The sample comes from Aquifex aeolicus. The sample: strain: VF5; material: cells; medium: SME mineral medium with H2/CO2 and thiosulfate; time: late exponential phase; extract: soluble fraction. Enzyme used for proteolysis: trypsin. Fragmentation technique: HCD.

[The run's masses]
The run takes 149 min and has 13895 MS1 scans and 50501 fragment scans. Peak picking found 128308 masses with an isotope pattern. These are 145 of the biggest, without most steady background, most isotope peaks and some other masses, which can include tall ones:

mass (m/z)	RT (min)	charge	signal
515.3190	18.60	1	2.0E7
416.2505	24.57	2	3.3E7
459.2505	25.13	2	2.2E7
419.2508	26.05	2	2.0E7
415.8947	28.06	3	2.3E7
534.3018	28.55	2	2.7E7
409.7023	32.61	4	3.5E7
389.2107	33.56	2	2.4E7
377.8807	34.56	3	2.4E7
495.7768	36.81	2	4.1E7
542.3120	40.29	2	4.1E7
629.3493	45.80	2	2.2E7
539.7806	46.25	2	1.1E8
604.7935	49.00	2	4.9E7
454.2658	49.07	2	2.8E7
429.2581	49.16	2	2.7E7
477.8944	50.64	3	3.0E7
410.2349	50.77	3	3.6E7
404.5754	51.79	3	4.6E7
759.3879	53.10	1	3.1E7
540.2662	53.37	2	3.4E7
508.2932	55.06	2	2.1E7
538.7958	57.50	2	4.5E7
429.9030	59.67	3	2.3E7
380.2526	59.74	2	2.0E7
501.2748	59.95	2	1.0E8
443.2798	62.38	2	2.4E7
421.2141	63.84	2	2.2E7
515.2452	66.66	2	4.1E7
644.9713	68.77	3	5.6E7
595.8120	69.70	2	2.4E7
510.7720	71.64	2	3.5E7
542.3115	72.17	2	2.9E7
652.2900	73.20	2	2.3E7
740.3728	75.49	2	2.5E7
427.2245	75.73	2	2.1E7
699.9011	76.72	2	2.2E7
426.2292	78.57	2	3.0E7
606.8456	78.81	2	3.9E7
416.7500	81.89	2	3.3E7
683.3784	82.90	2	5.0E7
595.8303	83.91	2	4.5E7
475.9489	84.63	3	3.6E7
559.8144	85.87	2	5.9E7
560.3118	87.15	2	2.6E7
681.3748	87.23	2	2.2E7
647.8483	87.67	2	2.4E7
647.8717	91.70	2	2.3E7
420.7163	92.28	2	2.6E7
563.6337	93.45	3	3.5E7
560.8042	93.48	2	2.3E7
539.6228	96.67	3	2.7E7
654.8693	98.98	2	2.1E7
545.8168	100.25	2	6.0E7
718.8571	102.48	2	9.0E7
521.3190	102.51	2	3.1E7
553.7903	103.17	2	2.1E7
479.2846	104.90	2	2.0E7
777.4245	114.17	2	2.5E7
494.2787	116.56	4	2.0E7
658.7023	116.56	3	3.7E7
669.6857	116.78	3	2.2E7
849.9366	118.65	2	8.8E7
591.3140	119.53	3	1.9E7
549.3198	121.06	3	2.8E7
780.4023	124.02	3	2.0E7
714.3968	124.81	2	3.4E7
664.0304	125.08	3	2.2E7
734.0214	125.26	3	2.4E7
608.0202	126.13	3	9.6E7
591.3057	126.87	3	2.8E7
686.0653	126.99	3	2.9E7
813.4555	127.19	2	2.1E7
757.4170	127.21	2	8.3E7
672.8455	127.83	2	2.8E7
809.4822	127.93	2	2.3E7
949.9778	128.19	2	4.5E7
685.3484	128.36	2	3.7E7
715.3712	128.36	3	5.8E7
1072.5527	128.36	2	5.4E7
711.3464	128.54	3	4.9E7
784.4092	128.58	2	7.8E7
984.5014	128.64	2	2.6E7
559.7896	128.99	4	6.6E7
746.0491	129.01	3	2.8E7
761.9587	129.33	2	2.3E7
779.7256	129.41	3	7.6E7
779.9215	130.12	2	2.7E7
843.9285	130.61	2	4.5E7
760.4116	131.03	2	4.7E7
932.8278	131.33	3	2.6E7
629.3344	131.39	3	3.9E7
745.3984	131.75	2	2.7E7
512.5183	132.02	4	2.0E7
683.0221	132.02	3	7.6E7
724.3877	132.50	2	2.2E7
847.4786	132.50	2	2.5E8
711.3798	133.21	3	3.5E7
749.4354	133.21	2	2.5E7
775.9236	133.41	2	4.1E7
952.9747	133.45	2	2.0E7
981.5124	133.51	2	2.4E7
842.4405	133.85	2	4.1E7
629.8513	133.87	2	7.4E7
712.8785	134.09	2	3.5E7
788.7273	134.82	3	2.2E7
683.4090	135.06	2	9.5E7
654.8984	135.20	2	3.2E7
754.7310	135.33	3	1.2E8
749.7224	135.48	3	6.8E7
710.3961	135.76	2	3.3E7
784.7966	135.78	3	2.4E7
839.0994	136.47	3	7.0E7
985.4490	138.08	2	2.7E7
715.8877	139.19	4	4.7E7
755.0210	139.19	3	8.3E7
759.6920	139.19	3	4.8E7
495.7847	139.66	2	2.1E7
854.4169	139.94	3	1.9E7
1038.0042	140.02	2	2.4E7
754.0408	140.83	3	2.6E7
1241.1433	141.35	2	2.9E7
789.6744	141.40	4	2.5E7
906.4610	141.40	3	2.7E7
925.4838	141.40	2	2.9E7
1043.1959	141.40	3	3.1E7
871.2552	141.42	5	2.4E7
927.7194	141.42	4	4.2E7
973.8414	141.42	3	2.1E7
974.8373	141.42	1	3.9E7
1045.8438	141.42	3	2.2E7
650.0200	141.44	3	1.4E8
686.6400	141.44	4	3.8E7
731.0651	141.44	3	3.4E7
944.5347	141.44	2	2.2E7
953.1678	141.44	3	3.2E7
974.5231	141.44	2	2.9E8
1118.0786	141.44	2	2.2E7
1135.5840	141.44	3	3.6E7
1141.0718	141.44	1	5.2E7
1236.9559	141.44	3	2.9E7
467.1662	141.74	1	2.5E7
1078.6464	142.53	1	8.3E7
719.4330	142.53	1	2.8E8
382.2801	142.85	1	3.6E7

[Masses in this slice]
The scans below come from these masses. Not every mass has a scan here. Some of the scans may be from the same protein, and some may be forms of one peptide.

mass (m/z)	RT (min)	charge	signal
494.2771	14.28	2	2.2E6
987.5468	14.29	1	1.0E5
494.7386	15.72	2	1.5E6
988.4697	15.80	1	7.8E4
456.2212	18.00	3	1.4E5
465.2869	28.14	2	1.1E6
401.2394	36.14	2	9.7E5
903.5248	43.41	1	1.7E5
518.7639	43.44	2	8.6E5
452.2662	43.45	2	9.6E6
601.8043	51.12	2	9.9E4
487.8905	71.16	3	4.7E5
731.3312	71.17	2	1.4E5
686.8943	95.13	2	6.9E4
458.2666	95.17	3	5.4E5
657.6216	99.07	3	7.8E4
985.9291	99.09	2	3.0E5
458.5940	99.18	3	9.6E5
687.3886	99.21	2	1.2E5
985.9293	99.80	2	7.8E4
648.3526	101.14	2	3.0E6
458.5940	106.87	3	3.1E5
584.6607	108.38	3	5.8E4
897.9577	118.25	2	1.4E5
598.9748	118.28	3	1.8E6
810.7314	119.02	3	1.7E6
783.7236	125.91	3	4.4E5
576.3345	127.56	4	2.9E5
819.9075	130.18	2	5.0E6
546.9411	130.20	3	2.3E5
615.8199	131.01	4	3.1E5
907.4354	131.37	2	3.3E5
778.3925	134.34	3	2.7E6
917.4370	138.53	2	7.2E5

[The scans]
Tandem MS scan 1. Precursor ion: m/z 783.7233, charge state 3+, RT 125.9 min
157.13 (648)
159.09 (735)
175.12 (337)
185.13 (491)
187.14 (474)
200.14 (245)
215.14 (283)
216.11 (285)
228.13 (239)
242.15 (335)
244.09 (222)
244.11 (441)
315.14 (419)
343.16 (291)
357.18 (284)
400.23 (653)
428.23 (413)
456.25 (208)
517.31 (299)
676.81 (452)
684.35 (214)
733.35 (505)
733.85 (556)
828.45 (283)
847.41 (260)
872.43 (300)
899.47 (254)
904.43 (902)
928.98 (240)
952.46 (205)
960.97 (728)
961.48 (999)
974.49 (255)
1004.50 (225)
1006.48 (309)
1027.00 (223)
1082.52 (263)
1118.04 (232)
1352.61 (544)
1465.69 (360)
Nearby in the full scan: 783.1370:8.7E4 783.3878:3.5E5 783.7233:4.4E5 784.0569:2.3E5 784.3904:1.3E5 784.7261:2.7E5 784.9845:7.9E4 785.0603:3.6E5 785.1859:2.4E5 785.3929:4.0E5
Marked peaks: 157.13 -> a2, 159.09 -> Imm-W, 175.12 -> y1, 185.13 -> b2, 187.14 -> int. TI-CO, 200.14 -> int. IN-CO, 215.14 -> int. TI, 216.11 -> int. GW-CO, 228.13 -> int. IN, 242.15 -> b3, 244.11 -> int. GW, 315.14 -> int. AGW, 343.16 -> int. NEV, 357.18 -> int. INE, 400.23 -> a4, 428.23 -> b4, 456.25 -> int. INEV, 517.31 -> y4, 676.81 -> y11^2+, 733.35 -> y12^2+, 733.85 -> y12^2+ M+1, 847.41 -> y14^2+, 872.43 -> y15-CH4SO^2+, 904.43 -> y15^2+, 952.46 -> y16-NH3^2+, 960.97 -> y16^2+, 961.48 -> y16^2+ M+1, 1004.50 -> y8, 1082.52 -> y18^2+, 1118.04 -> y19^2+, 1352.61 -> y11, 1465.69 -> y12
Sequences that fit:
  IAGWINEVLSNM[Oxidation]DDEKTIQR as its M+1 isotope, probability 99%
Protein: Serine hydroxymethyltransferase (glyA, O66776)

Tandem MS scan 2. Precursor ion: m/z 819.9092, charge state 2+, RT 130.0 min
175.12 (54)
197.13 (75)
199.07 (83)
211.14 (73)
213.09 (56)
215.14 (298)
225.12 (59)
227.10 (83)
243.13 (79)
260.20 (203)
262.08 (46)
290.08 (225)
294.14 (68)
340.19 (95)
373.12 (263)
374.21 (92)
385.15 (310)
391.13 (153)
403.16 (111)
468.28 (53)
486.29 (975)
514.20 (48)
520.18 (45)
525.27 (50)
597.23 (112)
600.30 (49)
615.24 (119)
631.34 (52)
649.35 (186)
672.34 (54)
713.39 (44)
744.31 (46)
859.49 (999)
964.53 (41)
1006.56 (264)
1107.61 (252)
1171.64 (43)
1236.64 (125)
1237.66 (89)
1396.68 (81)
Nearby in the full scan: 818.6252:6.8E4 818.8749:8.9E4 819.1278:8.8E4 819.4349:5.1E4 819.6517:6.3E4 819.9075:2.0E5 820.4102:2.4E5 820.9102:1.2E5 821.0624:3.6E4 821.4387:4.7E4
Marked peaks: 211.14 -> int. PL, 215.14 -> a2, 225.12 -> b2-H2O, 227.10 -> int. PE, 243.13 -> b2, 260.20 -> y2, 262.08 -> int. C[Carbamidomethyl]E-CO, 290.08 -> int. C[Carbamidomethyl]E, 340.19 -> int. PEL, 373.12 -> int. C[Carbamidomethyl]ET-H2O, 374.21 -> int. PLY, 385.15 -> b3-H2O, 391.13 -> int. C[Carbamidomethyl]ET, 403.16 -> b3, 468.28 -> y4-H2O, 486.29 -> y4, 514.20 -> b4-H2O, 600.30 -> int. PLYPE, 615.24 -> b5-H2O, 631.34 -> y5-H2O, 649.35 -> y5, 713.39 -> int. PLYPEL, 859.49 -> y7, 1006.56 -> y8, 1107.61 -> y9, 1236.64 -> y10, 1396.68 -> y11
Sequences that fit:
  ELC[Carbamidomethyl]ETFPLYPELK, probability 99%
Protein: Serine hydroxymethyltransferase (glyA, O66776)

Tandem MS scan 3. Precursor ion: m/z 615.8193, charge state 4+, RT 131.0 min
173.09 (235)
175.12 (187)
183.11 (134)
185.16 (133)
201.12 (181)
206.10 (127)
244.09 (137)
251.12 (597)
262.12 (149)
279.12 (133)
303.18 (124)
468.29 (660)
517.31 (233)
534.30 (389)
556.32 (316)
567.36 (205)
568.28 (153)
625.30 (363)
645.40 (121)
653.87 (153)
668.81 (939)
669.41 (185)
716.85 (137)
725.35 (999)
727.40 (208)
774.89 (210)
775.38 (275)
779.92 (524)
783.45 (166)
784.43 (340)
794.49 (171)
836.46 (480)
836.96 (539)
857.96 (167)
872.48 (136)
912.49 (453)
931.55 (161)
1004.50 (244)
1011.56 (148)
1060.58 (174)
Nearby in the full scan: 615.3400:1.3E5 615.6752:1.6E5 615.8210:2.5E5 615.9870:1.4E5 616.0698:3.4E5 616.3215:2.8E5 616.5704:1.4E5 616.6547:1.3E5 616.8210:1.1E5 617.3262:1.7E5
Marked peaks: 175.12 -> y1, 183.11 -> int. LS-H2O, 201.12 -> int. LS, 244.09 -> int. NE, 303.18 -> y2, 517.31 -> y4, 556.32 -> b5, 568.28 -> y9^2+, 625.30 -> y10^2+, 645.40 -> y5, 668.81 -> y11^2+, 669.41 -> b6, 716.85 -> y12-NH3^2+, 725.35 -> y12^2+, 774.89 -> y13^2+, 783.45 -> b7, 912.49 -> b8, 1004.50 -> y8, 1011.56 -> b9
Sequences that fit:
  KIAGWINEVLSNMDDEKTIQR, probability 99%
Protein: Serine hydroxymethyltransferase (glyA, O66776)
Likely co-fragmented peptide: MFNFFVEHNIVPVPR, charge 3, m/z 615.99; its peaks: 279.12 -> b2, 468.29 -> y4, 567.36 -> y5, 794.49 -> y7, 931.55 -> y8, 1060.58 -> y9

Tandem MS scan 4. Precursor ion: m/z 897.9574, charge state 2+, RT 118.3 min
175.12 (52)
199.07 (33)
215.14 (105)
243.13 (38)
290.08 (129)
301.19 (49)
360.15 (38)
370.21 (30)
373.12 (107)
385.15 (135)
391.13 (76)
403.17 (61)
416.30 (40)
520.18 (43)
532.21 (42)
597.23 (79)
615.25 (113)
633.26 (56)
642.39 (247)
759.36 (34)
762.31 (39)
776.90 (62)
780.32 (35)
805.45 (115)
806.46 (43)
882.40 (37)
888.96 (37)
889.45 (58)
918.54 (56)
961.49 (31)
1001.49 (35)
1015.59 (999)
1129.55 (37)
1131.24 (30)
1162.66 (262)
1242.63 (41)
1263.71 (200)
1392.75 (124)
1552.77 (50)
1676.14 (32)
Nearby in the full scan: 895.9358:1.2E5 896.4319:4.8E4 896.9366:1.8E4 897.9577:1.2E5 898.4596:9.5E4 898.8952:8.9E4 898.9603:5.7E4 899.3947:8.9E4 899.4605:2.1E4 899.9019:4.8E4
Relative to scan 2, the neutral mass is about 156.10 Da heavier. Recurring here: that scan's b2 and b3. Shifted by that mass: that scan's y2 to 416.30 (y3 here), y4 to 642.39 (y5 here), y5 to 805.45 (y6 here), y7 to 1015.59 (y8 here), y8 to 1162.66 (y9 here).
Marked peaks: 175.12 -> y1, 215.14 -> a2, 243.13 -> b2, 290.08 -> int. C[Carbamidomethyl]E, 373.12 -> int. C[Carbamidomethyl]ET-H2O, 385.15 -> b3-H2O, 391.13 -> int. C[Carbamidomethyl]ET, 403.17 -> b3, 416.30 -> y3, 532.21 -> b4, 615.25 -> b5-H2O, 633.26 -> b5, 642.39 -> y5, 762.31 -> b6-H2O, 776.90 -> y12^2+, 780.32 -> b6, 805.45 -> y6, 888.96 -> precursor-H2O^2+, 889.45 -> precursor-NH3^2+, 918.54 -> y7, 1015.59 -> y8, 1162.66 -> y9, 1263.71 -> y10, 1392.75 -> y11, 1552.77 -> y12
Sequences that fit:
  ELC[Carbamidomethyl]ETFPLYPELKR, probability 99%
Protein: Serine hydroxymethyltransferase (glyA, O66776)

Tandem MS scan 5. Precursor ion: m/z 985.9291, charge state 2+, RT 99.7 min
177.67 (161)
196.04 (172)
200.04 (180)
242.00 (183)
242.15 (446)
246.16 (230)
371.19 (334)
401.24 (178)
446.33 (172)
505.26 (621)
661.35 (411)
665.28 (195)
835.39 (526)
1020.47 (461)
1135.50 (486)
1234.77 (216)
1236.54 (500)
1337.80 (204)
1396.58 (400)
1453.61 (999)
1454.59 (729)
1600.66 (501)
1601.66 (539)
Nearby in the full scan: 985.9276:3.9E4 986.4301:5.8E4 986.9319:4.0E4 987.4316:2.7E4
Marked peaks: 242.15 -> b3, 246.16 -> y2, 371.19 -> b4, 835.39 -> y7, 1020.47 -> y9, 1135.50 -> y10, 1236.54 -> y11, 1396.58 -> y12, 1453.61 -> y13, 1600.66 -> y14, 1601.66 -> y14 M+1
Sequences that fit:
  AGIEFGC[Carbamidomethyl]TDGQC[Carbamidomethyl]GVC[Carbamidomethyl]IAR, probability 99%
Protein: a variant or close relative of Ferredoxin-1 (fdx1, O67065)

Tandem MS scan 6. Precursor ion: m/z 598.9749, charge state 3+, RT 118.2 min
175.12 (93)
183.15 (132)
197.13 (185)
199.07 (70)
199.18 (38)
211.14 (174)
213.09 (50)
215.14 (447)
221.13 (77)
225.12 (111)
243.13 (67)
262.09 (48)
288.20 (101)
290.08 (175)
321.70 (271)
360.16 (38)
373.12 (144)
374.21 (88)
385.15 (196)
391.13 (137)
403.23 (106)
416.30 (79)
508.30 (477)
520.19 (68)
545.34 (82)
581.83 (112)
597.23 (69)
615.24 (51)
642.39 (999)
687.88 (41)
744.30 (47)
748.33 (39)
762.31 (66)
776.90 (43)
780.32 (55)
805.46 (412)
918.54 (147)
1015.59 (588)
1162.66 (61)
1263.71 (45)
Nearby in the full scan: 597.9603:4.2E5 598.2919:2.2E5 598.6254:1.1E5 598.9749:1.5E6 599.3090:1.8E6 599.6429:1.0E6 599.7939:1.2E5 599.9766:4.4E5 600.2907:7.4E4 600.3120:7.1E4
Same neutral mass as scan 4, at another charge and at about the same time. Recurring here: that scan's y3, y5, y6, y7, y8, y9, y10 and y12^2+.
Marked peaks: 175.12 -> y1, 183.15 -> int. PL-CO, 211.14 -> int. PL, 215.14 -> a2, 225.12 -> b2-H2O, 243.13 -> b2, 262.09 -> int. C[Carbamidomethyl]E-CO, 290.08 -> int. C[Carbamidomethyl]E, 321.70 -> y5^2+, 373.12 -> int. C[Carbamidomethyl]ET-H2O, 374.21 -> int. PLY, 385.15 -> b3-H2O, 391.13 -> int. C[Carbamidomethyl]ET, 403.23 -> y6^2+, 416.30 -> y3, 508.30 -> y8^2+, 545.34 -> y4, 581.83 -> y9^2+, 615.24 -> b5-H2O, 642.39 -> y5, 687.88 -> y11-H2O^2+, 762.31 -> b6-H2O, 776.90 -> y12^2+, 780.32 -> b6, 805.46 -> y6, 918.54 -> y7, 1015.59 -> y8, 1162.66 -> y9, 1263.71 -> y10
Sequences that fit:
  ELC[Carbamidomethyl]ETFPLYPELKR, probability 99%
Protein: Serine hydroxymethyltransferase (glyA, O66776)

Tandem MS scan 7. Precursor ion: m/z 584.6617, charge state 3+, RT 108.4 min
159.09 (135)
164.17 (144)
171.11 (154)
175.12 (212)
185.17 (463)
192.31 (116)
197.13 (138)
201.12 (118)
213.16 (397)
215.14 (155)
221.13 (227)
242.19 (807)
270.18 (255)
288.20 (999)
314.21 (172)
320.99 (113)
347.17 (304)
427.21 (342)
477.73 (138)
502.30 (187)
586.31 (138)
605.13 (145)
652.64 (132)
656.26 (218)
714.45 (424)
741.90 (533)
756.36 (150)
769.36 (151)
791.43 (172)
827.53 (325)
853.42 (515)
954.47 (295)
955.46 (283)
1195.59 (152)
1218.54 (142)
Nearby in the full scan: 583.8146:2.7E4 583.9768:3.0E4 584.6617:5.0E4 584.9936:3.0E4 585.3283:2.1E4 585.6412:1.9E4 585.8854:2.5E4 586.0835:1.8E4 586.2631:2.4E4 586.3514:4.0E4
Marked peaks: 171.11 -> b1, 175.12 -> y1, 185.17 -> int. IV-CO, 201.12 -> int. VT, 213.16 -> int. IV, 242.19 -> a2, 270.18 -> b2, 288.20 -> y2, 502.30 -> y4, 714.45 -> y6, 741.90 -> y14^2+, 791.43 -> y15^2+, 827.53 -> y7
Sequences that fit:
  [Carbamidomethyl]-IVTGGTDSHIVLVDLR, probability 90%
Protein: Serine hydroxymethyltransferase (glyA, O66776)

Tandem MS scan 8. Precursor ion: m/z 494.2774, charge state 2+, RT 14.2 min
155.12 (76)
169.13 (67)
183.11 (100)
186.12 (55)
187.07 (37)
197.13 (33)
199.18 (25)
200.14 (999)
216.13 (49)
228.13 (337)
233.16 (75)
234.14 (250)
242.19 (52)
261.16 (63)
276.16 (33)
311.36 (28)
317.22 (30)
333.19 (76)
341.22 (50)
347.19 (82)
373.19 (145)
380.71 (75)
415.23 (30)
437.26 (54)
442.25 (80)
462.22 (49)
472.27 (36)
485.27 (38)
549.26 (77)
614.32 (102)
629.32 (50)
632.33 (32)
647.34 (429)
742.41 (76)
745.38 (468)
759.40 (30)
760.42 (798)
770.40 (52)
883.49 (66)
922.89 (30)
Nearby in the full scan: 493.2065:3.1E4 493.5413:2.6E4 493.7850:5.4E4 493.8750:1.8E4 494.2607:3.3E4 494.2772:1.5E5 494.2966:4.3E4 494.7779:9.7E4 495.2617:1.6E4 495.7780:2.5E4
Marked peaks: 186.12 -> int. GK, 187.07 -> int. DA, 200.14 -> a2, 228.13 -> b2, 276.16 -> y2, 341.22 -> b3, 347.19 -> y3, 380.71 -> y7^2+, 437.26 -> y8^2+, 462.22 -> y4, 485.27 -> precursor-H2O^2+, 629.32 -> y6-H2O, 647.34 -> y6, 742.41 -> y7-H2O, 760.42 -> y7
Sequences that fit:
  NIIGKDAEK, probability 99%
Protein: Serine hydroxymethyltransferase (glyA, O66776)

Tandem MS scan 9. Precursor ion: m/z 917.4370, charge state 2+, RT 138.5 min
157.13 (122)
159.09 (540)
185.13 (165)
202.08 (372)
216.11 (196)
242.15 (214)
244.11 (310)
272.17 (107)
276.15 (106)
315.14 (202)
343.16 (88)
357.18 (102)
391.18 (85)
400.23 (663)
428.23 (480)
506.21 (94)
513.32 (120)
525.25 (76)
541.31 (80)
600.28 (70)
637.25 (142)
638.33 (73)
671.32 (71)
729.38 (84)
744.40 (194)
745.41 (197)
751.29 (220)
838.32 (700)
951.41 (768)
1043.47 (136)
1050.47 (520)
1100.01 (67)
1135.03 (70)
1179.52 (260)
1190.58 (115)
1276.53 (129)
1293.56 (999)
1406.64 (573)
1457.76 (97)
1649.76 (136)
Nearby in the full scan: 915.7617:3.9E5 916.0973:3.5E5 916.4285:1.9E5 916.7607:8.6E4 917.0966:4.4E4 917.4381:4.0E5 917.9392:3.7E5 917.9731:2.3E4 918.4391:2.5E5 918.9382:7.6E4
Marked peaks: 157.13 -> a2, 159.09 -> Imm-W, 185.13 -> b2, 202.08 -> int. SN, 216.11 -> int. GW-CO, 242.15 -> b3, 244.11 -> int. GW, 276.15 -> y2, 343.16 -> int. NEV, 391.18 -> y3, 400.23 -> a4, 428.23 -> b4, 506.21 -> y4, 513.32 -> a5, 541.31 -> b5, 637.25 -> y5, 638.33 -> b6-NH3, 751.29 -> y6, 838.32 -> y7, 951.41 -> y8, 1050.47 -> y9, 1179.52 -> y10, 1276.53 -> y11-NH3, 1293.56 -> y11, 1406.64 -> y12, 1649.76 -> y14
Sequences that fit:
  IAGWINEVLSNMDDEK, probability 99%
Protein: Serine hydroxymethyltransferase (glyA, O66776)

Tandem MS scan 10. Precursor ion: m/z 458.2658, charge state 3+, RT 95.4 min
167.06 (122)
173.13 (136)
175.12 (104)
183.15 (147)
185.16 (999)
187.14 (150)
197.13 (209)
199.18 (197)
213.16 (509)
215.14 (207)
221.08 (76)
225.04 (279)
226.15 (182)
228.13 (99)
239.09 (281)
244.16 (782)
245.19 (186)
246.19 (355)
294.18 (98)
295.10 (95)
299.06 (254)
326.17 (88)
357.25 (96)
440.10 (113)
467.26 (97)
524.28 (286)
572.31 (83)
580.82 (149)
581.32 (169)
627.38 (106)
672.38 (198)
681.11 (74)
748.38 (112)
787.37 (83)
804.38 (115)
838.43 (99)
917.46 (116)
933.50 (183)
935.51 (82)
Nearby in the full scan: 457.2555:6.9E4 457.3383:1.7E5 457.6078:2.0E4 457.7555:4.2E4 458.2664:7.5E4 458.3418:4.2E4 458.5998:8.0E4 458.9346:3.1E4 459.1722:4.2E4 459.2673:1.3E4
Marked peaks: 185.16 -> a2, 213.16 -> b2, 226.15 -> y2-H2O, 228.13 -> int. IN, 244.16 -> y2, 326.17 -> int. DIP, 357.25 -> y3, 467.26 -> y8^2+, 524.28 -> y9^2+, 572.31 -> y10-NH3^2+, 580.82 -> y10^2+, 581.32 -> y10^2+ M+1, 748.38 -> y6, 933.50 -> y8
Sequences that fit:
  VIINGKEFDIPK, probability 99%
Protein: Ferredoxin-1 (fdx1, O67065)

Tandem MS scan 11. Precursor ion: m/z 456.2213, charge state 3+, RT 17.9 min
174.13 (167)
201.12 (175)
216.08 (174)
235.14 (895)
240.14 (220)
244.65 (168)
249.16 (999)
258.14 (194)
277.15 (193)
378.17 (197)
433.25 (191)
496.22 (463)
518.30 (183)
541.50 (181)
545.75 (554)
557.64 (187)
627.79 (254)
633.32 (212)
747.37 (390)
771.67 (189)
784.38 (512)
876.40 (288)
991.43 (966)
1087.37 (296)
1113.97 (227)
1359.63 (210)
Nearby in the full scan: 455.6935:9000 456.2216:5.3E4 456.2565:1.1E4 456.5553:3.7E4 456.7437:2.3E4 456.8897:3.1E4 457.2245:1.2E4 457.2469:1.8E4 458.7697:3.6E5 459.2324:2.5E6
Marked peaks: no assignments
Sequences that fit: unidentified

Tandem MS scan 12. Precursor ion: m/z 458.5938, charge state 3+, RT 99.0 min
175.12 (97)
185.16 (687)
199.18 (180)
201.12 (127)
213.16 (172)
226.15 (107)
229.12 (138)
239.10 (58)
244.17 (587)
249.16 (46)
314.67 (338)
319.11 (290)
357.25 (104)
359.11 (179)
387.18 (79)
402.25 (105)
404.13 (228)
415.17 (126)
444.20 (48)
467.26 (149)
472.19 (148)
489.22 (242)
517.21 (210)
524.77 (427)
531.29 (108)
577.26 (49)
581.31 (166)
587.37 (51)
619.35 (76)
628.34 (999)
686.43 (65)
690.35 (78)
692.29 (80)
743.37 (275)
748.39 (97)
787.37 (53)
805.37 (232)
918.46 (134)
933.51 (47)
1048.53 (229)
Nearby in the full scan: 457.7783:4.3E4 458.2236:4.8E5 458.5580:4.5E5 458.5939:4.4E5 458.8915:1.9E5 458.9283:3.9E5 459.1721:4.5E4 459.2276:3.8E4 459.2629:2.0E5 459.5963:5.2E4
Against scan 10, this peptide measures about 0.98 Da heavier. Shared peaks include scan 10's b2, y2, y3, y6, y8 and y8^2+. Shifted by that mass, divided by the ion's charge: that scan's y9^2+ to 524.77, y10^2+ to 581.31.
Marked peaks: 185.16 -> a2, 213.16 -> b2, 226.15 -> y2-H2O, 244.17 -> y2, 357.25 -> y3, 467.26 -> y8^2+, 524.77 -> y9^2+, 581.31 -> y10^2+, 619.35 -> y5, 748.39 -> y6, 933.51 -> y8, 1048.53 -> y9
Sequences that fit:
  VIIN[Deamidated]GKEFDIPK, probability 99%
Protein: Ferredoxin-1 (fdx1, O67065)

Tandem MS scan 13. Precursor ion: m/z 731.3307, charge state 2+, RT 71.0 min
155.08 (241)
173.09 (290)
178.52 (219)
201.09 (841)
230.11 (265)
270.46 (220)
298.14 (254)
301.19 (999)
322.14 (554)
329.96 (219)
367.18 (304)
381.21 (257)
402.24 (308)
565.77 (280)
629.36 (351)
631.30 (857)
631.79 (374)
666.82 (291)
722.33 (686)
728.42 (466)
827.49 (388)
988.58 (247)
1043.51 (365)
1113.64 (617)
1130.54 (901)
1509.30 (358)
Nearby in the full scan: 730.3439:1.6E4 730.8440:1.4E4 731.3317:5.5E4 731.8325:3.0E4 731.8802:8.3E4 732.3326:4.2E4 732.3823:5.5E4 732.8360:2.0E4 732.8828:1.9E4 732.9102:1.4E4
Marked peaks: 173.09 -> a2, 201.09 -> b2, 381.21 -> y3, 565.77 -> y9^2+, 631.30 -> y10^2+, 666.82 -> y11^2+, 722.33 -> precursor-H2O^2+, 1043.51 -> y8, 1130.54 -> y9
Sequences that fit:
  EAMSEEFKEYAK, probability 90%
Protein: Serine hydroxymethyltransferase (glyA, O66776)

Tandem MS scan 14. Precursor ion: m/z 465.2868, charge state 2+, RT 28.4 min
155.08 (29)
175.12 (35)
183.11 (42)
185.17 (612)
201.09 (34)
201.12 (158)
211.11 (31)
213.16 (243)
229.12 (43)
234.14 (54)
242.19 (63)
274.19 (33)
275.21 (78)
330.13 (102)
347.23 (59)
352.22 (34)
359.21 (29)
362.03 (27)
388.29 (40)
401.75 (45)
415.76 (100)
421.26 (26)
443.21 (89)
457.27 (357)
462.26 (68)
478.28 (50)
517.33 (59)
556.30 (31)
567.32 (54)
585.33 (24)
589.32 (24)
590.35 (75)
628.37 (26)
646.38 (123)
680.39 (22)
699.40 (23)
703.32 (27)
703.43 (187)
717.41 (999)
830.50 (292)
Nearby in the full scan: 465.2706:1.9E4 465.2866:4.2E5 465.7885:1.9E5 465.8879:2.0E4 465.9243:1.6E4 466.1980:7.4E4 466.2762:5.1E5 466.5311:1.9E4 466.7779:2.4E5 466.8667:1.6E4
Marked peaks: 185.17 -> a2, 201.09 -> int. AE, 213.16 -> b2, 242.19 -> int. LK, 275.21 -> y2, 330.13 -> int. AEE, 359.21 -> y6^2+, 388.29 -> y3, 415.76 -> y7^2+, 443.21 -> int. LAEE, 517.33 -> y4, 628.37 -> y5-H2O, 646.38 -> y5, 699.40 -> y6-H2O, 717.41 -> y6, 830.50 -> y7
Sequences that fit:
  VLAEELKK, probability 99%
Protein: Serine hydroxymethyltransferase (glyA, O66776)
Likely co-fragmented peptide: EVLKDISK, charge 2, m/z 466.28; its peaks: 229.12 -> b2, 234.14 -> y2, 347.23 -> y3, 462.26 -> y4, 585.33 -> b5, 590.35 -> y5, 703.43 -> y6

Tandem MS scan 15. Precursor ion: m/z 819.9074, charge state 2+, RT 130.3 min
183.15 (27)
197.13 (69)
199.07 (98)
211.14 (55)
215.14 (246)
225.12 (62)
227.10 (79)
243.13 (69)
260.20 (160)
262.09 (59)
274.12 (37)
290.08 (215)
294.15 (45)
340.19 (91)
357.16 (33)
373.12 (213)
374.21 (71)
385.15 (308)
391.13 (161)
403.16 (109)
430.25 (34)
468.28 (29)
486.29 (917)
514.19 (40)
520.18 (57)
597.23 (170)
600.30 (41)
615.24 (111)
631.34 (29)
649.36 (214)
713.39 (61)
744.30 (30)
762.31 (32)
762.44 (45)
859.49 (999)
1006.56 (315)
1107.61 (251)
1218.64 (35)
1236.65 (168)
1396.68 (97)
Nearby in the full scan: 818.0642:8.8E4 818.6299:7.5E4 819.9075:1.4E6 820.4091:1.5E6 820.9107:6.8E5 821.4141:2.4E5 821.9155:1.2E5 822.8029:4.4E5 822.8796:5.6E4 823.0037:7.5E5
The same precursor as scan 2 and at about the same time. Shared peaks include that scan's y2, y4, y5, y7, y8, y9, y10 and y11.
Marked peaks: 183.15 -> int. PL-CO, 211.14 -> int. PL, 215.14 -> a2, 225.12 -> b2-H2O, 227.10 -> int. PE, 243.13 -> b2, 260.20 -> y2, 262.09 -> int. C[Carbamidomethyl]E-CO, 274.12 -> int. LC[Carbamidomethyl], 290.08 -> int. C[Carbamidomethyl]E, 340.19 -> int. PEL, 373.12 -> int. C[Carbamidomethyl]ET-H2O, 374.21 -> int. PLY, 385.15 -> b3-H2O, 391.13 -> int. C[Carbamidomethyl]ET, 403.16 -> b3, 430.25 -> y7^2+, 468.28 -> y4-H2O, 486.29 -> y4, 514.19 -> b4-H2O, 600.30 -> int. PLYPE, 615.24 -> b5-H2O, 631.34 -> y5-H2O, 649.36 -> y5, 713.39 -> int. PLYPEL, 762.31 -> b6-H2O, 762.44 -> y6, 859.49 -> y7, 1006.56 -> y8, 1107.61 -> y9, 1218.64 -> y10-H2O, 1236.65 -> y10, 1396.68 -> y11
Sequences that fit:
  ELC[Carbamidomethyl]ETFPLYPELK, probability 99%
Protein: Serine hydroxymethyltransferase (glyA, O66776)

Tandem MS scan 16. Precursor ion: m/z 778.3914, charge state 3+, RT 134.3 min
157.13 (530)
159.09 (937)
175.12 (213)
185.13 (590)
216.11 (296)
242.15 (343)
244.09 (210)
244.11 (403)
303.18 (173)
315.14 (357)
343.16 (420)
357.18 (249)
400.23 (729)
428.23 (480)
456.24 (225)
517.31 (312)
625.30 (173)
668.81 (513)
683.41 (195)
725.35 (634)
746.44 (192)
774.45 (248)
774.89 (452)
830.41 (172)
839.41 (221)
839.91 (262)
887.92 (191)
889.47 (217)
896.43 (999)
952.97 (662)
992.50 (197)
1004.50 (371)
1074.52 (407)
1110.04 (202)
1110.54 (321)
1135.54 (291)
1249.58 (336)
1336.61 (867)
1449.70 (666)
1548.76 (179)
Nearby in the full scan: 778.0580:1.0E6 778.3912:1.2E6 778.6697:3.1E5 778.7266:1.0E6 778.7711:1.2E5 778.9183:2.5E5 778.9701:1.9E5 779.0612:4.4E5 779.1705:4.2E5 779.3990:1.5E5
Marked peaks: 157.13 -> a2, 159.09 -> Imm-W, 175.12 -> y1, 185.13 -> b2, 216.11 -> int. GW-CO, 242.15 -> b3, 244.11 -> int. GW, 303.18 -> y2, 315.14 -> int. AGW, 343.16 -> int. NEV, 357.18 -> int. INE, 400.23 -> a4, 428.23 -> b4, 456.24 -> int. INEV, 517.31 -> y4, 625.30 -> y10^2+, 668.81 -> y11^2+, 725.35 -> y12^2+, 774.45 -> y6, 774.89 -> y13^2+, 839.41 -> y14^2+, 839.91 -> y14^2+ M+1, 887.92 -> y15-NH3^2+, 889.47 -> y7, 896.43 -> y15^2+, 952.97 -> y16^2+, 1004.50 -> y8, 1074.52 -> y18^2+, 1110.04 -> y19^2+, 1110.54 -> y19^2+ M+1, 1135.54 -> y9, 1249.58 -> y10, 1336.61 -> y11, 1449.70 -> y12, 1548.76 -> y13
Sequences that fit:
  IAGWINEVLSNMDDEKTIQR as its M+1 isotope, probability 99%
Protein: Serine hydroxymethyltransferase (glyA, O66776)

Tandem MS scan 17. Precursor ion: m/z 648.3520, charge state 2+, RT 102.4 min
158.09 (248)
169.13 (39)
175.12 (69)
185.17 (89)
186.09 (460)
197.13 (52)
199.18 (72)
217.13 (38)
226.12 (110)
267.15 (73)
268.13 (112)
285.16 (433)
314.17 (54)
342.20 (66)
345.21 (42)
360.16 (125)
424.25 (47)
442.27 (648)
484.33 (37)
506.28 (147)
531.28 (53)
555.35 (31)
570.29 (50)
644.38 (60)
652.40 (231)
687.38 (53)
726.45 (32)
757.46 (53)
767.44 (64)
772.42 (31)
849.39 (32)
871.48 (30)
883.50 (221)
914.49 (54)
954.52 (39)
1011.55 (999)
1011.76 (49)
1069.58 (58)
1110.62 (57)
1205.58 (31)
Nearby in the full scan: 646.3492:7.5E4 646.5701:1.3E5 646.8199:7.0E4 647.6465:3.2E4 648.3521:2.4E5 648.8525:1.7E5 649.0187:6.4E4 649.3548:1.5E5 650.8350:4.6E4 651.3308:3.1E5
Marked peaks: 158.09 -> a2, 169.13 -> int. VP-CO, 186.09 -> b2, 197.13 -> int. VP, 267.15 -> b3-H2O, 268.13 -> b3-NH3, 285.16 -> b3, 345.21 -> y3, 360.16 -> int. PFD, 424.25 -> y4-H2O, 442.27 -> y4, 506.28 -> y9^2+, 555.35 -> y5, 570.29 -> int. PFDPL, 652.40 -> y6, 767.44 -> y7, 914.49 -> y8, 1011.55 -> y9, 1110.62 -> y10
Sequences that fit:
  NAVPFDPLPPTK, probability 99%
Protein: Serine hydroxymethyltransferase (glyA, O66776)

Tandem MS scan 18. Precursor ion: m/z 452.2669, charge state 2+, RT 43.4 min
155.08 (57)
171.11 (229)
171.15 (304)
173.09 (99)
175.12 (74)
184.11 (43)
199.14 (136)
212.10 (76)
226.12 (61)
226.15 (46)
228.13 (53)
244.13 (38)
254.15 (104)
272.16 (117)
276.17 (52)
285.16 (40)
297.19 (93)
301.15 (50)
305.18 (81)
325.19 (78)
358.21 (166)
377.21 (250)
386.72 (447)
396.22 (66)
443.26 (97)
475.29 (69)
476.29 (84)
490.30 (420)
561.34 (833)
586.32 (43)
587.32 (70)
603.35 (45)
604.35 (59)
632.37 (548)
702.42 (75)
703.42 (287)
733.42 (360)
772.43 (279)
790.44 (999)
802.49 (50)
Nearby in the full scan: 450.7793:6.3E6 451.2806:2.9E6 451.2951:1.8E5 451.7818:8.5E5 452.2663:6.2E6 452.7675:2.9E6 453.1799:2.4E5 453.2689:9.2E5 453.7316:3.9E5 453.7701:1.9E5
Marked peaks: 155.08 -> int. TA-H2O, 171.11 -> b2, 173.09 -> int. TA, 175.12 -> y1, 226.12 -> int. TAA-H2O, 244.13 -> int. TAA, 254.15 -> b3-H2O, 272.16 -> b3, 276.17 -> y2, 301.15 -> int. GTAA, 325.19 -> b4-H2O, 358.21 -> y7-H2O^2+, 377.21 -> y3, 386.72 -> y8-H2O^2+, 396.22 -> b5-H2O, 443.26 -> precursor-H2O^2+, 490.30 -> y4, 561.34 -> y5, 632.37 -> y6, 733.42 -> y7, 772.43 -> y8-H2O, 790.44 -> y8
Sequences that fit:
  IGTAALTTR, probability 99%
Protein: Serine hydroxymethyltransferase (glyA, O66776)
Likely co-fragmented peptide: VVVQGITGK, charge 2, m/z 450.78; its peaks: 199.14 -> b2, 305.18 -> y3, 475.29 -> y5, 603.35 -> y6, 702.42 -> y7

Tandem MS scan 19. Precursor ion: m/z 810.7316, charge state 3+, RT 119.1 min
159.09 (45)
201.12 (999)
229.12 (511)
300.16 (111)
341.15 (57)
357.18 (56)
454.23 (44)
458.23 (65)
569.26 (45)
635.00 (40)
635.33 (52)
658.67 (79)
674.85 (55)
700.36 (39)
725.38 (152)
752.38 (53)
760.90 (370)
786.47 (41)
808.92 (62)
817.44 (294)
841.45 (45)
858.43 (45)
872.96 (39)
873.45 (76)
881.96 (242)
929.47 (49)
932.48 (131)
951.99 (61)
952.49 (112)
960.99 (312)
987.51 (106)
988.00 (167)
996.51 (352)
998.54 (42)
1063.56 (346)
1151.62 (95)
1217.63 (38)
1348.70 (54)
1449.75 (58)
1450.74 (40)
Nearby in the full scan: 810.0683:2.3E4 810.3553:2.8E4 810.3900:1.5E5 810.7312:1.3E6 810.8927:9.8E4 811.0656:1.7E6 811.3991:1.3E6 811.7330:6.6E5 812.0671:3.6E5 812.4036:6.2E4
Marked peaks: no assignments
Sequences that fit: no confident match

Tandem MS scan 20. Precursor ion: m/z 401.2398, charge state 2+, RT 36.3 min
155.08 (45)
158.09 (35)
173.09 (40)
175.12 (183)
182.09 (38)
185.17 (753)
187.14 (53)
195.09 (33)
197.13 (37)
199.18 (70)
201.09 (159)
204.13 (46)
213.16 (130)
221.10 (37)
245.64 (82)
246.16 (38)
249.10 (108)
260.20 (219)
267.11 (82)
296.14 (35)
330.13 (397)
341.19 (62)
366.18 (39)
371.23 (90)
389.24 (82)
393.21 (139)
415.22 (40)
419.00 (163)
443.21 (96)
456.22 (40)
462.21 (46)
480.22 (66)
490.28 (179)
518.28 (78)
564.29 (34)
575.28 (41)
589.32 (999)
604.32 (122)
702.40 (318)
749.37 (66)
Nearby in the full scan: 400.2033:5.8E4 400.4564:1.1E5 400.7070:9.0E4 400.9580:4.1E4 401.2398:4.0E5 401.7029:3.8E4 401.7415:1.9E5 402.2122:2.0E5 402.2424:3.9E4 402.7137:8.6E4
Marked peaks: 173.09 -> int. AE-CO, 185.17 -> a2, 201.09 -> int. AE, 213.16 -> b2, 260.20 -> y2, 330.13 -> int. AEE, 371.23 -> y3-H2O, 389.24 -> y3, 443.21 -> int. LAEE, 518.28 -> y4, 589.32 -> y5, 702.40 -> y6
Sequences that fit:
  VLAEELK, probability 50%
  VIAEEIK, probability 50%
Protein: Serine hydroxymethyltransferase (glyA, O66776)
Likely co-fragmented peptide: EHVNVGTIGHVDHGK, charge 4, m/z 400.46; its peaks: 204.13 -> y2, 267.11 -> b2, 341.19 -> y3, 366.18 -> b3, 456.22 -> y4, 480.22 -> b4, 749.37 -> y7

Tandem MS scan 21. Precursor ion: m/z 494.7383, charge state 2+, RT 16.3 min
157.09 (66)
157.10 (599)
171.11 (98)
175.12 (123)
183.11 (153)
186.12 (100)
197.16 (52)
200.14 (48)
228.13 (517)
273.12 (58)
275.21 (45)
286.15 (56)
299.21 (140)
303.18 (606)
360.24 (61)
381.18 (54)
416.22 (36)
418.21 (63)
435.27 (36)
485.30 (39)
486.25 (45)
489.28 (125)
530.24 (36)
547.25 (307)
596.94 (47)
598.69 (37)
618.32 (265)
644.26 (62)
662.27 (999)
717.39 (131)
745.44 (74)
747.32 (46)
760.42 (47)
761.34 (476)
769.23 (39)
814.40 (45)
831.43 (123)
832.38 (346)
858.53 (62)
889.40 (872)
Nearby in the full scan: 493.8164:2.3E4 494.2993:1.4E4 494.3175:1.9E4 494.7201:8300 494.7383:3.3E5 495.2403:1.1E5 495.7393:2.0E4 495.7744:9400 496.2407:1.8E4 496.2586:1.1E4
Marked peaks: 157.10 -> b2, 171.11 -> int. AV, 175.12 -> y1, 200.14 -> a3, 228.13 -> b3, 286.15 -> y2-NH3, 303.18 -> y2, 381.18 -> y6^2+, 418.21 -> y3, 547.25 -> y4, 644.26 -> y5-H2O, 662.27 -> y5, 761.34 -> y6, 832.38 -> y7, 889.40 -> y8
Sequences that fit:
  VGAVDEDQR, probability 99%
Protein: Ferredoxin-1 (fdx1, O67065)

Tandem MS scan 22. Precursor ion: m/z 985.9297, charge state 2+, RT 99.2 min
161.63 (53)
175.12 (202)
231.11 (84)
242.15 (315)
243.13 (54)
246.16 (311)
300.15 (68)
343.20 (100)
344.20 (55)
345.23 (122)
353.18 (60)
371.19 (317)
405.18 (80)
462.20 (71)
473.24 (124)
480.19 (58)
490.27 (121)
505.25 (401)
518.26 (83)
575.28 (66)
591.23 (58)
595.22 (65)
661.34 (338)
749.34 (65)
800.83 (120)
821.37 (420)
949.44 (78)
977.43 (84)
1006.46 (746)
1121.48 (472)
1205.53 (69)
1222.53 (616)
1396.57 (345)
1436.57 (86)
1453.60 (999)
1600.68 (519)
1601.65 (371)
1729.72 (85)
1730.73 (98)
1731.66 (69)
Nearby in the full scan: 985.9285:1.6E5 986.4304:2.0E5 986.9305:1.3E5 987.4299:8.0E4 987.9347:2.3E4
The same precursor as scan 5. The peaks in common include scan 5's b3, b4, y2, y12, y13 and y14.
Marked peaks: 175.12 -> y1, 242.15 -> b3, 243.13 -> int. IE, 246.16 -> y2, 300.15 -> int. GIE, 343.20 -> a4, 353.18 -> b4-H2O, 371.19 -> b4, 490.27 -> a5, 518.26 -> b5, 575.28 -> b6, 800.83 -> y14^2+, 977.43 -> precursor-NH3^2+, 1396.57 -> y12, 1436.57 -> y13-NH3, 1453.60 -> y13, 1600.68 -> y14, 1729.72 -> y15, 1730.73 -> y15 M+1
Sequences that fit:
  AGIEFGC[Carbamidomethyl]TDGQC[Carbamidomethyl]GVC[Carbamidomethyl]IAR, probability 90%
Protein: a variant or close relative of Ferredoxin-1 (fdx1, O67065)

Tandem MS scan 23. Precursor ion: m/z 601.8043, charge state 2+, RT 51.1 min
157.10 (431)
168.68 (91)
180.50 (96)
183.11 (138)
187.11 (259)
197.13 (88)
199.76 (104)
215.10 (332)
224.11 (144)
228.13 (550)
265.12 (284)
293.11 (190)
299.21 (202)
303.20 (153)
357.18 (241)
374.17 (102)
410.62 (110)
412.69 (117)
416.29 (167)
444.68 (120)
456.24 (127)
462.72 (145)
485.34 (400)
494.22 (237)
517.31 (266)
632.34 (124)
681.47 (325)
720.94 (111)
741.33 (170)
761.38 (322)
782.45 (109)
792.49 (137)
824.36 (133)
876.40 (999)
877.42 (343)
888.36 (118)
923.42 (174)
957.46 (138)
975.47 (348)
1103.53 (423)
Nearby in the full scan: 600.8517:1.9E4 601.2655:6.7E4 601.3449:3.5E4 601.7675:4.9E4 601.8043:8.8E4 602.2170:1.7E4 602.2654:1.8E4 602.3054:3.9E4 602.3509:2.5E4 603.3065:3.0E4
Relative to scan 21, this peptide measures about 214.13 Da heavier. Recurring here: scan 21's b2 and b3. Shifted by that mass: scan 21's y2 to 517.31 (y4 here), y3 to 632.34 (y5 here), y4 to 761.38 (y6 here), y5 to 876.40 (y7 here), y6 to 975.47 (y8 here).
Marked peaks: 157.10 -> b2, 228.13 -> b3, 517.31 -> y4, 632.34 -> y5, 761.38 -> y6, 876.40 -> y7, 957.46 -> y8-H2O, 975.47 -> y8, 1103.53 -> y10
Sequences that fit:
  VGAVDEDQRLT, probability 99%
Protein: Ferredoxin-1 (fdx1, O67065)

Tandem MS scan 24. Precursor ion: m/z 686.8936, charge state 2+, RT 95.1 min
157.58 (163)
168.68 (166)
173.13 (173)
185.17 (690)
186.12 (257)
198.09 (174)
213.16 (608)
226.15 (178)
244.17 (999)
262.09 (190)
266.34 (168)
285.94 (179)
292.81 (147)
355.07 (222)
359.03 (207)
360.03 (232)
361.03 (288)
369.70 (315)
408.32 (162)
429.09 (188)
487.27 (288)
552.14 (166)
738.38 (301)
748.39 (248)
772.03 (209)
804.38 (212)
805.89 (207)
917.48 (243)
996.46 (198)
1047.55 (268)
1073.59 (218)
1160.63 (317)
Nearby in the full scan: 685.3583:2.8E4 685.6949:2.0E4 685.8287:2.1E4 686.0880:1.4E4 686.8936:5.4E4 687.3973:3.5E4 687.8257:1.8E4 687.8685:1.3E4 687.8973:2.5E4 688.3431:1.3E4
Same neutral mass as scan 10, at another charge and at about the same time. Recurring here: scan 10's b2, y2 and y6.
Marked peaks: 185.17 -> a2, 213.16 -> b2, 226.15 -> y2-H2O, 244.17 -> y2, 748.39 -> y6, 1047.55 -> y9, 1160.63 -> y10
Sequences that fit:
  VIINGKEFDIPK, probability 90%
Protein: Ferredoxin-1 (fdx1, O67065)

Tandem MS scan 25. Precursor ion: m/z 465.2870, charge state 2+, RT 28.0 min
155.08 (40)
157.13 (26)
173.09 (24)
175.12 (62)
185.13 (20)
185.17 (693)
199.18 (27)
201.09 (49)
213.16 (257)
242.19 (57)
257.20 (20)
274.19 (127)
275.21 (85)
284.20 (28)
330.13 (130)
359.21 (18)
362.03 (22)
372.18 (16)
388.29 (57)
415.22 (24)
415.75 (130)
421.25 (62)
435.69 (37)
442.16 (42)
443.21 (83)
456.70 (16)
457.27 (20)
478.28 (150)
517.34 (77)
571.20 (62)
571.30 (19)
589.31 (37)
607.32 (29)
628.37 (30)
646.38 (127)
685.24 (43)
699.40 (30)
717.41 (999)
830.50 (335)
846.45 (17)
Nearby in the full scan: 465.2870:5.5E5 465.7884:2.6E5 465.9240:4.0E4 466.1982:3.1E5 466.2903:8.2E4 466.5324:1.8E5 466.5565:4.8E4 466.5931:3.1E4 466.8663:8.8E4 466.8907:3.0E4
The same precursor as scan 14 and at about the same time. Recurring here: scan 14's y2, y3, y4, y5, y6, y6^2+, y7 and y7^2+.
Marked peaks: 157.13 -> int. LA-CO, 173.09 -> int. AE-CO, 185.13 -> int. LA, 185.17 -> a2, 201.09 -> int. AE, 213.16 -> b2, 242.19 -> int. LK, 257.20 -> y2-H2O, 275.21 -> y2, 284.20 -> b3, 330.13 -> int. AEE, 359.21 -> y6^2+, 372.18 -> int. EEL, 388.29 -> y3, 415.75 -> y7^2+, 443.21 -> int. LAEE, 517.34 -> y4, 628.37 -> y5-H2O, 646.38 -> y5, 699.40 -> y6-H2O, 717.41 -> y6, 830.50 -> y7
Sequences that fit:
  VLAEELKK, probability 99%
Protein: Serine hydroxymethyltransferase (glyA, O66776)

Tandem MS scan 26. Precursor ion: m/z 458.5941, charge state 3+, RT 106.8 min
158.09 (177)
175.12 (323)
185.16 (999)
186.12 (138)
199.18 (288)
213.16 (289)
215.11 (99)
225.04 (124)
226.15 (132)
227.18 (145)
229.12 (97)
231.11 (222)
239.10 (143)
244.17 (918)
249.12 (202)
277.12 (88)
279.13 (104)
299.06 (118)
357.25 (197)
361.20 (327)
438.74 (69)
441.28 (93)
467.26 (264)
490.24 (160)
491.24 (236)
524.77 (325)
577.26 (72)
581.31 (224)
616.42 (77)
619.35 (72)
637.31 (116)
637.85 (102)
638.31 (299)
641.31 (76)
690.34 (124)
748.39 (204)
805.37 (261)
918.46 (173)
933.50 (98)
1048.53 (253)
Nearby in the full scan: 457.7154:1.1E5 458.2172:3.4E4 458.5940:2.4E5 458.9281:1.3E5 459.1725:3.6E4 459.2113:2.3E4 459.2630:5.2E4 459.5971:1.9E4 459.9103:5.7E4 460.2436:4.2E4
The same precursor as scan 12, but 8 min later. Recurring here: scan 12's y3, y5, y6, y8, y8^2+, y9, y9^2+ and y10^2+.
Marked peaks: 185.16 -> a2, 186.12 -> int. GK, 199.18 -> int. II-CO, 213.16 -> b2, 226.15 -> y2-H2O, 227.18 -> int. II, 229.12 -> int. IN[Deamidated], 244.17 -> y2, 249.12 -> int. EF-CO, 277.12 -> int. EF, 357.25 -> y3, 438.74 -> y7^2+, 467.26 -> y8^2+, 524.77 -> y9^2+, 581.31 -> y10^2+, 619.35 -> y5, 637.85 -> y11^2+, 748.39 -> y6, 933.50 -> y8, 1048.53 -> y9
Sequences that fit:
  VIIN[Deamidated]GKEFDIPK, probability 99%
Protein: Ferredoxin-1 (fdx1, O67065)

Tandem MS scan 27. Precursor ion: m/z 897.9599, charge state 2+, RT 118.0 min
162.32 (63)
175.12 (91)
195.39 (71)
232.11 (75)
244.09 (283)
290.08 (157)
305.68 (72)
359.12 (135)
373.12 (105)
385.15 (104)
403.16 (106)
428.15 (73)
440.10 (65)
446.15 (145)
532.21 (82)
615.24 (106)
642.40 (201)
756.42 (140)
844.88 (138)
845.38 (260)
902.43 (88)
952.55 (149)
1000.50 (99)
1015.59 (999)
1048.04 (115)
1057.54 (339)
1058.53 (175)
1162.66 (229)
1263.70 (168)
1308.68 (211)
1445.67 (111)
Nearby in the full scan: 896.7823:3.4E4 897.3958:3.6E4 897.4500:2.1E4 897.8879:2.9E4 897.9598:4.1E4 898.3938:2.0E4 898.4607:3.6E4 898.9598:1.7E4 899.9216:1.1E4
The same neutral mass as scan 6, in a different charge state and at about the same time. Recurring here: scan 6's y1, y5, y8, y9 and y10.
Marked peaks: 175.12 -> y1, 290.08 -> int. C[Carbamidomethyl]E, 385.15 -> b3-H2O, 403.16 -> b3, 532.21 -> b4, 615.24 -> b5-H2O, 642.40 -> y5, 1015.59 -> y8, 1162.66 -> y9, 1263.70 -> y10
Sequences that fit:
  ELC[Carbamidomethyl]ETFPLYPELKR, probability 90%
Protein: Serine hydroxymethyltransferase (glyA, O66776)

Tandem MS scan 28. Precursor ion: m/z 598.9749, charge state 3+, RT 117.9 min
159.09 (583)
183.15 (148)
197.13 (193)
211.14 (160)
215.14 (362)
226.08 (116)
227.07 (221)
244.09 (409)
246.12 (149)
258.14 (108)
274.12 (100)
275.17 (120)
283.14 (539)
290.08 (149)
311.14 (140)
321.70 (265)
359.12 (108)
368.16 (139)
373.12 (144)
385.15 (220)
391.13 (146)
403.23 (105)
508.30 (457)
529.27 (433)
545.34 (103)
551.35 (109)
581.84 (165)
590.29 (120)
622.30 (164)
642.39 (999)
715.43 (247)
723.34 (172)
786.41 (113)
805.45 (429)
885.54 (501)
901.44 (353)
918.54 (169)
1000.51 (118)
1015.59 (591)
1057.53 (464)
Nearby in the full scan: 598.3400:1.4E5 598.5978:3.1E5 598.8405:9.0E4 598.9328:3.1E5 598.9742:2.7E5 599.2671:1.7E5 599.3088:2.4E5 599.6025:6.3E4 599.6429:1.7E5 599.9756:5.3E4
Same precursor as scan 6 and at about the same time. Shared peaks include that scan's y5, y5^2+, y6, y6^2+, y7, y8, y8^2+ and y9^2+.
Marked peaks: 215.14 -> a2, 321.70 -> y5^2+, 373.12 -> int. C[Carbamidomethyl]ET-H2O, 385.15 -> b3-H2O, 391.13 -> int. C[Carbamidomethyl]ET, 403.23 -> y6^2+, 508.30 -> y8^2+, 545.34 -> y4, 581.84 -> y9^2+, 642.39 -> y5, 805.45 -> y6, 918.54 -> y7, 1015.59 -> y8
Sequences that fit:
  ELC[Carbamidomethyl]ETFPLYPELKR, probability 90%
Protein: Serine hydroxymethyltransferase (glyA, O66776)

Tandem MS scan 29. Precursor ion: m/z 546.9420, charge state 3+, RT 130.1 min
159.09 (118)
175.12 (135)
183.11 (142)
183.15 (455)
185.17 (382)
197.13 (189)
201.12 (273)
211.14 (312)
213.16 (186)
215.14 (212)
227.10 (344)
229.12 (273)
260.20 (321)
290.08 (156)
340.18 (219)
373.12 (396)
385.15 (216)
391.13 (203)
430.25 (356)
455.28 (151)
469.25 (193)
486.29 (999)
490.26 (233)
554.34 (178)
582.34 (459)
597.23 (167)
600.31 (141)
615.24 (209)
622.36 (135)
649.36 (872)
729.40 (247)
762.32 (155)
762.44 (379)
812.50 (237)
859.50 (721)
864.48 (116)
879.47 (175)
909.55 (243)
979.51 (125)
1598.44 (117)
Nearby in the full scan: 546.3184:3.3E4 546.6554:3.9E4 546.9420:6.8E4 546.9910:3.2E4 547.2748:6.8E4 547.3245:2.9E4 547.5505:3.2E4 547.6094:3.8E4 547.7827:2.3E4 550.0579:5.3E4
Same neutral mass as scan 2, at another charge and at about the same time. Recurring here: that scan's y2, y4, y5 and y7.
Marked peaks: 215.14 -> a2, 260.20 -> y2, 340.18 -> int. PEL, 373.12 -> int. C[Carbamidomethyl]ET-H2O, 385.15 -> b3-H2O, 391.13 -> int. C[Carbamidomethyl]ET, 430.25 -> y7^2+, 486.29 -> y4, 615.24 -> b5-H2O, 649.36 -> y5, 762.32 -> b6-H2O, 762.44 -> y6, 859.50 -> y7
Sequences that fit:
  ELC[Carbamidomethyl]ETFPLYPELK, probability 90%
Protein: Serine hydroxymethyltransferase (glyA, O66776)

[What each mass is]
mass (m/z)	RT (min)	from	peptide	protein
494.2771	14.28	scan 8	NIIGKDAEK	glyA
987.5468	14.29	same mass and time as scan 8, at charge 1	NIIGKDAEK	glyA
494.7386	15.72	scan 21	VGAVDEDQR	fdx1
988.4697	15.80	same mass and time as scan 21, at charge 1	VGAVDEDQR	fdx1
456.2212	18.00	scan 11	unassigned	-
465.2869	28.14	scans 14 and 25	VLAEELKK	glyA
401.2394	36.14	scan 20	VLAEELK (I or L uncertain)	glyA
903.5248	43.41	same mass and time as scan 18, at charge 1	IGTAALTTR	glyA
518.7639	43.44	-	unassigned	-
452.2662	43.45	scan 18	IGTAALTTR	glyA
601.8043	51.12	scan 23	VGAVDEDQRLT	fdx1
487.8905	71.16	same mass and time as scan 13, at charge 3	EAMSEEFKEYAK	glyA
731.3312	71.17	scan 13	EAMSEEFKEYAK	glyA
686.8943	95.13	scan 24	VIINGKEFDIPK	fdx1
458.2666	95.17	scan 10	VIINGKEFDIPK	fdx1
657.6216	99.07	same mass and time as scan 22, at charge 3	AGIEFGC[Carbamidomethyl]TDGQC[Carbamidomethyl]GVC[Carbamidomethyl]IAR	a variant or close relative of fdx1
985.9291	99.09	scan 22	AGIEFGC[Carbamidomethyl]TDGQC[Carbamidomethyl]GVC[Carbamidomethyl]IAR	a variant or close relative of fdx1
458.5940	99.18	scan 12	VIIN[Deamidated]GKEFDIPK	fdx1
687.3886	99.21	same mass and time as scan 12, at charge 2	VIIN[Deamidated]GKEFDIPK	fdx1
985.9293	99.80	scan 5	AGIEFGC[Carbamidomethyl]TDGQC[Carbamidomethyl]GVC[Carbamidomethyl]IAR	a variant or close relative of fdx1
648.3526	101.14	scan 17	NAVPFDPLPPTK	glyA
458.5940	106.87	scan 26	VIIN[Deamidated]GKEFDIPK	fdx1
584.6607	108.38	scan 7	[Carbamidomethyl]-IVTGGTDSHIVLVDLR	glyA
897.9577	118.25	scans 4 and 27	ELC[Carbamidomethyl]ETFPLYPELKR	glyA
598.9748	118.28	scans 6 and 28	ELC[Carbamidomethyl]ETFPLYPELKR	glyA
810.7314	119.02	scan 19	unassigned	-
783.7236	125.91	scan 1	IAGWINEVLSNM[Oxidation]DDEKTIQR as its M+1 isotope	glyA
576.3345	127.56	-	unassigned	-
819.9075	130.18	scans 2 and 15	ELC[Carbamidomethyl]ETFPLYPELK	glyA
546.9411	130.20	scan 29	ELC[Carbamidomethyl]ETFPLYPELK	glyA
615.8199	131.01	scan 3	KIAGWINEVLSNMDDEKTIQR	glyA
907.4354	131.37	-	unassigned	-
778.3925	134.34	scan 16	IAGWINEVLSNMDDEKTIQR as its M+1 isotope	glyA
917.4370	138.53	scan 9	IAGWINEVLSNMDDEK	glyA

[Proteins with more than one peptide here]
- Scans 1, 2, 3, 4, 6, 7, 8, 9, 13, 14, 15, 16, 17, 18, 20, 25, 27, 28 and 29: 12 peptides of Serine hydroxymethyltransferase (glyA, O66776). These scans cover residues 272-283, 291-298, 303-318, 321-329, 341-352, 358-366, 375-395 and 402-415 of its 428 residues.
- Scans 5, 10, 12, 21, 22, 23, 24 and 26: 4 peptides of Ferredoxin-1 (fdx1, O67065) or of its close relatives.